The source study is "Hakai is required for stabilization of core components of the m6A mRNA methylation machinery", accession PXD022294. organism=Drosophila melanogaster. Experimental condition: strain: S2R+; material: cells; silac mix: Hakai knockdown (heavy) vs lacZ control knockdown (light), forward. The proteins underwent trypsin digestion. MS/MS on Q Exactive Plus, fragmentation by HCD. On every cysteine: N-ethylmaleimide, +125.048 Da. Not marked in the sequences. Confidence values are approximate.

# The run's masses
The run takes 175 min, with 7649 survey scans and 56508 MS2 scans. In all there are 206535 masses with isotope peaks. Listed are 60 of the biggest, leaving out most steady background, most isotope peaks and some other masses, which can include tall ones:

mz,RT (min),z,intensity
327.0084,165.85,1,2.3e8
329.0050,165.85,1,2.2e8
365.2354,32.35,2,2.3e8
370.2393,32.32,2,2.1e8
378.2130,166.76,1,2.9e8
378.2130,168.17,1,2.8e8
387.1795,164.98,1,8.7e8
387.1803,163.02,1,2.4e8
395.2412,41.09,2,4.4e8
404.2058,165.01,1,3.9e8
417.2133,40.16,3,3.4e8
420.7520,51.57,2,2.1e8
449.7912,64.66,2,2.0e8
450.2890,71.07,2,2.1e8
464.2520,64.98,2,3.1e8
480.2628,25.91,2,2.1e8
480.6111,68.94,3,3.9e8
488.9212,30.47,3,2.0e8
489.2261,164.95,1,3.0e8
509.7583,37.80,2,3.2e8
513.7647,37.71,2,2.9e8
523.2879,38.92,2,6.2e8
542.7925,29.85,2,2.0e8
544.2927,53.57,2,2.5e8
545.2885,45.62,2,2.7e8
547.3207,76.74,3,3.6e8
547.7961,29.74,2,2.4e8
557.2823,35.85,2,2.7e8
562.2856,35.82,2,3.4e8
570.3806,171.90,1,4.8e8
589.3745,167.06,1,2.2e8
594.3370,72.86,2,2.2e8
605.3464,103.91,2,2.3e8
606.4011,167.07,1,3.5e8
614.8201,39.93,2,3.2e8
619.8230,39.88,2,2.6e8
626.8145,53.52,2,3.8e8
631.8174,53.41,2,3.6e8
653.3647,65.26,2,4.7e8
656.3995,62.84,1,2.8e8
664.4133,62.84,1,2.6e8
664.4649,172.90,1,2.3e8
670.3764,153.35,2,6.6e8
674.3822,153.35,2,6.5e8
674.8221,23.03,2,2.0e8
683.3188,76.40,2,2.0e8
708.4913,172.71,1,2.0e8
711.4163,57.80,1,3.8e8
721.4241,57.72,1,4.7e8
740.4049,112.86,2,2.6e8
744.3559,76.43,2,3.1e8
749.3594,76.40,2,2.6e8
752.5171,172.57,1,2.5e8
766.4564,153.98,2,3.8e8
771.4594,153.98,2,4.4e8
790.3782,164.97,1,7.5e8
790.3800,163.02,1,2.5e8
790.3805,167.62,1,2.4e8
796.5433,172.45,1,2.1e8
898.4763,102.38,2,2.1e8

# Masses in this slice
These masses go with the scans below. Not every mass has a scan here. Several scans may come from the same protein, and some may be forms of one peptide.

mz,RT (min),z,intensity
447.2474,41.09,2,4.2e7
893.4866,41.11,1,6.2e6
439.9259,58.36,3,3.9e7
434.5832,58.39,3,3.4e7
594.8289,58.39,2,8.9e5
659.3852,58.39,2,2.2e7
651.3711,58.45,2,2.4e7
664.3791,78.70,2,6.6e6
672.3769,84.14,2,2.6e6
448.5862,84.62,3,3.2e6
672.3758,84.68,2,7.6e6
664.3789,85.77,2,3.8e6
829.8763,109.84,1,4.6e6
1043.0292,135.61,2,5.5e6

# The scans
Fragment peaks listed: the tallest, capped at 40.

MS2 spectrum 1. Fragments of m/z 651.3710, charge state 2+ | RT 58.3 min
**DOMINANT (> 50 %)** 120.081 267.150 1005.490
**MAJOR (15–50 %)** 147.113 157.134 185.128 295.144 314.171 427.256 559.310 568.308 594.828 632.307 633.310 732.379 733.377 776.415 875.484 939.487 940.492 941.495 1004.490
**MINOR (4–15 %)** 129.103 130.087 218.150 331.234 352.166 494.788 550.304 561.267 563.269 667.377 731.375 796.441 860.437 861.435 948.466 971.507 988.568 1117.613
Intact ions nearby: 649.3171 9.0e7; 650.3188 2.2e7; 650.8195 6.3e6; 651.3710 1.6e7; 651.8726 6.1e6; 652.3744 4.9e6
Best hit: LAELVSKDDLAK
Confidence: 0.99
Protein: Malic enzyme (Men, Q9NIW2)
Peak assignments: 147.113 y1 +K | 218.150 y2 +A | 331.234 y3 +L | 776.415 y7 | 875.484 y8 +V | 988.568 y9 +L | 494.788 y9^2 | 1117.613 y10 +E | 559.310 y10^2 | 594.828 y11^2 +A | 185.128 b2 +LA | 314.171 b3 +E | 427.256 b4 +L | 971.507 b9 | 129.103 y1-H2O | 130.087 y1-NH3 | 550.304 y10-H2O^2 | 157.134 a2

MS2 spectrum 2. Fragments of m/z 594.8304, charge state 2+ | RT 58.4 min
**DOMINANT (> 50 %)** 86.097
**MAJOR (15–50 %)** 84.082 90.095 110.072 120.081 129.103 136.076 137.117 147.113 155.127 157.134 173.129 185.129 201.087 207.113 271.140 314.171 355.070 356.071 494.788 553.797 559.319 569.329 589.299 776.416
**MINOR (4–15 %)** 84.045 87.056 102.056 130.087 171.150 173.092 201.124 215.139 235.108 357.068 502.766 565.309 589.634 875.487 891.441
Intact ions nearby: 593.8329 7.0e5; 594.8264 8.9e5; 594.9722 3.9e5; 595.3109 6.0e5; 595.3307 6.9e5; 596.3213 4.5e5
Against scan 1, this peptide measures about 113.08 Da lighter. Recurring here: scan 1's y1, y7, y8 and y9^2. Moved by the same mass: scan 1's b3 to 201.087 (b2 here), b4 to 314.171 (b3 here).
Best hit: AELVSKDDLAK
Confidence: 0.99
Protein: Malic enzyme (Men, Q9NIW2)
Peak assignments: 147.113 y1 +K | 776.416 y7 | 875.487 y8 +V | 494.788 y9^2 +L | 201.087 b2 +AE | 314.171 b3 +L | 129.103 y1-H2O | 130.087 y1-NH3 | 201.124 y2-NH3 | 173.092 a2 | 84.045 Imm-E-H2O | 84.082 Imm-K-NH3 | 86.097 Imm-L/I | 102.056 Imm-E

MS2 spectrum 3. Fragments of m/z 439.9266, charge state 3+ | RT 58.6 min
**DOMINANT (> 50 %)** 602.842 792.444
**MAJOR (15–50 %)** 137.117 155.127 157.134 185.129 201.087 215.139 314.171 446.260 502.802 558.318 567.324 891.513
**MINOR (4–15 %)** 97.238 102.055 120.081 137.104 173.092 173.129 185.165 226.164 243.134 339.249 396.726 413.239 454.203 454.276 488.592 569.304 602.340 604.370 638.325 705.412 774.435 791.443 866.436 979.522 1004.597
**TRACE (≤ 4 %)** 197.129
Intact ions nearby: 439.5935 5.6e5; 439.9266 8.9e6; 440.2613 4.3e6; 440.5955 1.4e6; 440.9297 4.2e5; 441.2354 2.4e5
Relative to scan 1, the neutral mass is about 16.03 Da heavier. Recurring here: that scan's b2 and b3. Shifted by that mass, divided by the ion's charge: scan 1's y7 to 792.444, y8 to 891.513, y9 to 1004.597, y9^2 to 502.802, y10^2 to 567.324.
Best hit: LAELVSK(+8)DDLAK(+8)
Confidence: 0.99
Protein: Malic enzyme (Men, Q9NIW2)
Peak assignments: 155.127 y1 +K(+8) | 226.164 y2 +A | 339.249 y3 +L | 454.276 y4 +D | 569.304 y5 +D | 705.412 y6 +K(+8) | 792.444 y7 +S | 396.726 y7^2 | 891.513 y8 +V | 446.260 y8^2 | 1004.597 y9 +L | 502.802 y9^2 | 567.324 y10^2 +E | 602.842 y11^2 +A | 185.129 b2 +LA | 314.171 b3 +E | 979.522 b9 | 137.117 y1-H2O | 774.435 y7-H2O | 558.318 y10-H2O^2 | 157.134 a2 | 173.092 internal-AE-CO | 201.087 internal-AE | 215.139 internal-EL-CO | 243.134 internal-EL | 413.239 internal-AELV | 454.203 internal-SK(+8)DD | 102.055 Imm-E

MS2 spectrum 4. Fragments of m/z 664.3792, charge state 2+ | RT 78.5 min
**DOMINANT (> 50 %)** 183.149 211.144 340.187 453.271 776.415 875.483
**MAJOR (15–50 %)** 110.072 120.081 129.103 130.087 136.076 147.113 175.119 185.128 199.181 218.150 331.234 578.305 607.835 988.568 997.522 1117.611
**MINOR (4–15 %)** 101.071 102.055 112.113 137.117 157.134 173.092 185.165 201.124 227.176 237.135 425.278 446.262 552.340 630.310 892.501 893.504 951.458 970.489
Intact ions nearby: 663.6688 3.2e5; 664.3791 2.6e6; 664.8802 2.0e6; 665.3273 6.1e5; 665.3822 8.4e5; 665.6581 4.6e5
Compared with scan 1, this peptide measures about 26.02 Da heavier. Recurring here: that scan's y1, y2, y3, y7, y8, y9 and y10. Shifted by that mass: scan 1's b2 to 211.144, b3 to 340.187, b4 to 453.271, b9 to 997.522.
Best hit: (+26)-LAELVSKDDLAK
Confidence: 0.70
Protein: Malic enzyme (Men, Q9NIW2), if the peptide is right
Peak assignments: 147.113 y1 +K | 218.150 y2 +A | 331.234 y3 +L | 446.262 y4 +D | 776.415 y7 +SKD | 875.483 y8 +V | 988.568 y9 +L | 1117.611 y10 +E | 211.144 b2 +(+26)-LA | 340.187 b3 +E | 453.271 b4 +L | 552.340 b5 +V | 997.522 b9 | 129.103 y1-H2O | 130.087 y1-NH3 | 201.124 y2-NH3 | 112.113 a1 | 183.149 a2 | 425.278 a4 | 157.134 internal-LA-CO | 185.128 internal-LA | 102.055 Imm-E

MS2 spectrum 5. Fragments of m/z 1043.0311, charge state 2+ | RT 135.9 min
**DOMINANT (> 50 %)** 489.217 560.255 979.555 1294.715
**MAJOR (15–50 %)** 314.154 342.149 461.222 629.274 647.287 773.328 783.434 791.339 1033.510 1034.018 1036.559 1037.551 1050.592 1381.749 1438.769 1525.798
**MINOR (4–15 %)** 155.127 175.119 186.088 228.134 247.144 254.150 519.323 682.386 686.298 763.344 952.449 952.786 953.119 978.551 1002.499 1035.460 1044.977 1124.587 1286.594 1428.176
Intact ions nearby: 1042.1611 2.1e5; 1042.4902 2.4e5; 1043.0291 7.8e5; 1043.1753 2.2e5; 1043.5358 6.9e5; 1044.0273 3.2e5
Best hit: CIFASGSPFAPVTYNNK(+8)K(+8)
Confidence: 0.99
Protein: Malic enzyme (Men, Q9NIW2)
Peak assignments: 155.127 y1 +K(+8) | 519.323 y4 +NNK(+8) | 682.386 y5 +Y | 783.434 y6 +T | 979.555 y8 +PV | 1050.592 y9 +A | 1294.715 y11 +PF | 1381.749 y12 +S | 1438.769 y13 +G | 1525.798 y14 +S | 342.149 b2 +CI | 489.217 b3 +F | 560.255 b4 +A | 647.287 b5 +S | 791.339 b7 +GS | 1035.460 b9 +PF | 629.274 b5-H2O | 686.298 b6-H2O | 773.328 b7-H2O | 314.154 a2 | 461.222 a3 | 763.344 a7 | 1034.018 parent-H2O^2

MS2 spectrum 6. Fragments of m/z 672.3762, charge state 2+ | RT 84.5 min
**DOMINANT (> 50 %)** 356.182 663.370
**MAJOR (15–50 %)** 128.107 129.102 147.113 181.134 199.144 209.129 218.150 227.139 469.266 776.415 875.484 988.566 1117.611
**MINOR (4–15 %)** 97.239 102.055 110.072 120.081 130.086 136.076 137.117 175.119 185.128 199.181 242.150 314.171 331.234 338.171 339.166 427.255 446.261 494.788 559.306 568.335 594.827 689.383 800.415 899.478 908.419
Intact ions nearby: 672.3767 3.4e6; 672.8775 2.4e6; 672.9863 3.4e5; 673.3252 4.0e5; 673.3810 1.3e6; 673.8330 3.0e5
Against scan 1, the neutral mass is about 42.01 Da heavier. Shared peaks include that scan's y3, y7, y8, y9, y9^2, y10, y10^2 and y11^2. Moved by the same mass: scan 1's b2 to 227.139, b3 to 356.182, b4 to 469.266.
Best hit: (ac)-LAELVSKDDLAK
Confidence: 0.85
Protein: Malic enzyme (Men, Q9NIW2)
Peak assignments: 147.113 y1 +K | 218.150 y2 +A | 331.234 y3 +L | 446.261 y4 +D | 689.383 y6 +KD | 776.415 y7 +S | 875.484 y8 +V | 988.566 y9 +L | 494.788 y9^2 | 1117.611 y10 +E | 559.306 y10^2 | 594.827 y11^2 +A | 227.139 b2 +(ac)-LA | 356.182 b3 +E | 469.266 b4 +L | 568.335 b5 +V | 129.102 y1-H2O | 130.086 y1-NH3 | 209.129 b2-H2O | 338.171 b3-H2O | 128.107 a1 | 199.144 a2 | 663.370 parent-H2O^2 | 185.128 internal-LA | 314.171 internal-AEL | 102.055 Imm-E

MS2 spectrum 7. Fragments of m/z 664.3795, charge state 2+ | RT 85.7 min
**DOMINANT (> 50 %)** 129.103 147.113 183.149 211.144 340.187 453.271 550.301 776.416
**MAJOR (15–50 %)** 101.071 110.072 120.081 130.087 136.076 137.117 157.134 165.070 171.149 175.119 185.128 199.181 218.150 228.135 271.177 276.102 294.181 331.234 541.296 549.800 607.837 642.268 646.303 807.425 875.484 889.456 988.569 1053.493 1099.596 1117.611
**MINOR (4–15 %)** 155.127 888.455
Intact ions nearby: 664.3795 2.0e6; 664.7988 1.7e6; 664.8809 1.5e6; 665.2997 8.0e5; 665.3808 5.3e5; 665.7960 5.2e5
Relative to scan 1, this peptide measures about 26.02 Da heavier. Shared peaks include scan 1's y1, y2, y3, y7, y8, y9 and y10. Shifted by that mass: scan 1's b2 to 211.144, b3 to 340.187, b4 to 453.271.
Best hit: (+26)-LAELVSKDDLAK
Confidence: 0.70
Protein: Malic enzyme (Men, Q9NIW2), if the peptide is right
Peak assignments: 147.113 y1 +K | 218.150 y2 +A | 331.234 y3 +L | 776.416 y7 | 875.484 y8 +V | 988.569 y9 +L | 1117.611 y10 +E | 211.144 b2 +(+26)-LA | 340.187 b3 +E | 453.271 b4 +L | 129.103 y1-H2O | 130.087 y1-NH3 | 1099.596 y10-H2O | 550.301 y10-H2O^2 | 183.149 a2 | 157.134 internal-LA-CO | 185.128 internal-LA

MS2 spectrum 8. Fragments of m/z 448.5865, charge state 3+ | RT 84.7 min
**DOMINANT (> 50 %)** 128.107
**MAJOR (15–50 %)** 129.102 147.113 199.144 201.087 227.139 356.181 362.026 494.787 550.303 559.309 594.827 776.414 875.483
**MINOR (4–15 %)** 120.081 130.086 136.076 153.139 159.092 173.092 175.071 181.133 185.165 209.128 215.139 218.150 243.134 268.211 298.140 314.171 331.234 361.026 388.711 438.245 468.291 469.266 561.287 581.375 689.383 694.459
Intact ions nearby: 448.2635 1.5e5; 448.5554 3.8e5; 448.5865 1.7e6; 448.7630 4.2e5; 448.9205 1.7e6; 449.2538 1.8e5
The same neutral mass as scan 6, in a different charge state and at about the same time. Shared peaks include that scan's y2, y3, y6, y7, y8, y9^2, y10^2 and y11^2.
Best hit: (ac)-LAELVSKDDLAK
Confidence: 0.85
Protein: Malic enzyme (Men, Q9NIW2)
Peak assignments: 147.113 y1 +K | 218.150 y2 +A | 331.234 y3 +L | 561.287 y5 +DD | 689.383 y6 +K | 776.414 y7 +S | 388.711 y7^2 | 875.483 y8 +V | 438.245 y8^2 | 494.787 y9^2 +L | 559.309 y10^2 +E | 594.827 y11^2 +A | 227.139 b2 +(ac)-LA | 356.181 b3 +E | 469.266 b4 +L | 129.102 y1-H2O | 130.086 y1-NH3 | 550.303 y10-H2O^2 | 209.128 b2-H2O | 128.107 a1 | 199.144 a2 | 173.092 internal-AE-CO | 201.087 internal-AE | 215.139 internal-EL-CO | 243.134 internal-EL | 314.171 internal-AEL

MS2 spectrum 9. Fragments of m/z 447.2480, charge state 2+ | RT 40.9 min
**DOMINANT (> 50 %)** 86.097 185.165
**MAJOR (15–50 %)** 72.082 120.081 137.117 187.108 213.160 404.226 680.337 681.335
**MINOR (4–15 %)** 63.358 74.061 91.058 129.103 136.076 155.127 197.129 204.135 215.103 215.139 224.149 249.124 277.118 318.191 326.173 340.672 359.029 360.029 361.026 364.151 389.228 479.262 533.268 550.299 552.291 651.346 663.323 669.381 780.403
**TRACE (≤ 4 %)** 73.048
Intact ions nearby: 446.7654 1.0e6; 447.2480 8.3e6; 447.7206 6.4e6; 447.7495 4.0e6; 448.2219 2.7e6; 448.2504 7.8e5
Best hit: IVEYAYK(+8)
Confidence: 0.99
Protein: Malic enzyme (Men, Q9NIW2)
Peak assignments: 155.127 y1 +K(+8) | 318.191 y2 +Y | 389.228 y3 +A | 552.291 y4 +Y | 681.335 y5 +E | 780.403 y6 +V | 213.160 b2 +IV | 137.117 y1-H2O | 663.323 y5-H2O | 185.165 a2 | 364.151 internal-EYA | 72.082 Imm-V | 86.097 Imm-L/I | 136.076 Imm-Y

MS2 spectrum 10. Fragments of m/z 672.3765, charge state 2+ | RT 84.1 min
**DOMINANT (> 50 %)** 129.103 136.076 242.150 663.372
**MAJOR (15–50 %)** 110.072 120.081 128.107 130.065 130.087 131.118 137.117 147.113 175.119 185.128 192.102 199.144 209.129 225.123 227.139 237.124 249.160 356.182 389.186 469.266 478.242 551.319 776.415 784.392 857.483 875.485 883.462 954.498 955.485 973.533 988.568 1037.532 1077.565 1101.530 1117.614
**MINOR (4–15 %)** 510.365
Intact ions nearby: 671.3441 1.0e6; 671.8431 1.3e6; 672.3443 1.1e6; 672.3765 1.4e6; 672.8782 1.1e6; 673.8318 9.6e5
Best hit: (ac)-LAELVSKDDLAK
Confidence: 0.35
Protein: Malic enzyme (Men, Q9NIW2), if the peptide is right
Peak assignments: 147.113 y1 +K | 776.415 y7 | 875.485 y8 +V | 988.568 y9 +L | 1117.614 y10 +E | 227.139 b2 +(ac)-LA | 356.182 b3 +E | 469.266 b4 +L | 129.103 y1-H2O | 130.087 y1-NH3 | 209.129 b2-H2O | 128.107 a1 | 199.144 a2 | 663.372 parent-H2O^2

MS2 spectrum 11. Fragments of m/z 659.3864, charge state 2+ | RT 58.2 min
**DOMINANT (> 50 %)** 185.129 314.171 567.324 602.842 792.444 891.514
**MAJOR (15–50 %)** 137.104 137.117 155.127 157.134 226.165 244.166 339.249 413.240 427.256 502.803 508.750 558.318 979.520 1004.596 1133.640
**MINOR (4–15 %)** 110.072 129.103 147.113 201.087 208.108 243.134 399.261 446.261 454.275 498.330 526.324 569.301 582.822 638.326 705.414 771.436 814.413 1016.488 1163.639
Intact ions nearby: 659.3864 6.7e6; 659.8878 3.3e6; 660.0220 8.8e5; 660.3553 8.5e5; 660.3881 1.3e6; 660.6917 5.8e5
Same neutral mass as scan 3, in a different charge state and at about the same time. Recurring here: that scan's y6, y7, y8, y8^2, y9, y9^2, y10^2 and y11^2.
Best hit: LAELVSK(+8)DDLAK(+8)
Confidence: 0.99
Protein: Malic enzyme (Men, Q9NIW2)
Peak assignments: 155.127 y1 +K(+8) | 226.165 y2 +A | 339.249 y3 +L | 454.275 y4 +D | 569.301 y5 +D | 705.414 y6 +K(+8) | 792.444 y7 +S | 891.514 y8 +V | 446.261 y8^2 | 1004.596 y9 +L | 502.803 y9^2 | 1133.640 y10 +E | 567.324 y10^2 | 602.842 y11^2 +A | 185.129 b2 +LA | 314.171 b3 +E | 427.256 b4 +L | 526.324 b5 +V | 979.520 b9 | 1163.639 b11 +LA | 137.117 y1-H2O | 558.318 y10-H2O^2 | 157.134 a2 | 399.261 a4 | 498.330 a5 | 201.087 internal-AE | 243.134 internal-EL | 413.240 internal-AELV

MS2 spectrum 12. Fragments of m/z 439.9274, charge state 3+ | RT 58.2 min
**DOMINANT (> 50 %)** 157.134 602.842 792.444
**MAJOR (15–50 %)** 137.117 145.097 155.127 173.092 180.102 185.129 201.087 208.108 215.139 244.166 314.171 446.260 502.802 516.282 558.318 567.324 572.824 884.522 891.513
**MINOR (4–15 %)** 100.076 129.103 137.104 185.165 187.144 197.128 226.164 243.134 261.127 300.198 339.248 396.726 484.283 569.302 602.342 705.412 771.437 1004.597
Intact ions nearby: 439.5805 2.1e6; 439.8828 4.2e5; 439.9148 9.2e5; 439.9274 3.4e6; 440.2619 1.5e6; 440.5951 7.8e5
Same neutral mass as scan 11, at another charge and at about the same time. The peaks in common include scan 11's y6, y7, y8, y8^2, y9, y9^2, y10^2 and y11^2.
Best hit: LAELVSK(+8)DDLAK(+8)
Confidence: 0.99
Protein: Malic enzyme (Men, Q9NIW2)
Peak assignments: 155.127 y1 +K(+8) | 226.164 y2 +A | 339.248 y3 +L | 569.302 y5 +DD | 705.412 y6 +K(+8) | 792.444 y7 +S | 396.726 y7^2 | 891.513 y8 +V | 446.260 y8^2 | 1004.597 y9 +L | 502.802 y9^2 | 567.324 y10^2 +E | 602.842 y11^2 +A | 185.129 b2 +LA | 314.171 b3 +E | 137.117 y1-H2O | 558.318 y10-H2O^2 | 157.134 a2 | 173.092 internal-AE-CO | 201.087 internal-AE | 215.139 internal-EL-CO | 243.134 internal-EL

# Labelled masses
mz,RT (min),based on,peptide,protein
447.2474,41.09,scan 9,IVEYAYK(+8),Men
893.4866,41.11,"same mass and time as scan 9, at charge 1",IVEYAYK(+8),Men
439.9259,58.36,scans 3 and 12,LAELVSK(+8)DDLAK(+8),Men
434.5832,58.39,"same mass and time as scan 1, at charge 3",LAELVSKDDLAK,Men
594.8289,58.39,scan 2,AELVSKDDLAK,Men
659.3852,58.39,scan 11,LAELVSK(+8)DDLAK(+8),Men
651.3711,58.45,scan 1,LAELVSKDDLAK,Men
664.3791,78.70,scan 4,(+26)-LAELVSKDDLAK (uncertain),"Men, if the peptide is right"
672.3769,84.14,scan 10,(ac)-LAELVSKDDLAK (only a guess),"Men, if the peptide is right"
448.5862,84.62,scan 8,(ac)-LAELVSKDDLAK,Men
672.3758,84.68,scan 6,(ac)-LAELVSKDDLAK,Men
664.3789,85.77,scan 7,(+26)-LAELVSKDDLAK (uncertain),"Men, if the peptide is right"
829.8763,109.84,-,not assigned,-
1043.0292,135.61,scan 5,CIFASGSPFAPVTYNNK(+8)K(+8),Men

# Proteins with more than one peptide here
- Scans 1, 2, 3, 5, 6, 8, 9, 11 and 12: 4 peptides of Malic enzyme (Men, Q9NIW2). These scans cover residues 633-650, 689-700 and 721-727 of its 763 residues. Scans 4, 7 and 10 may belong here too.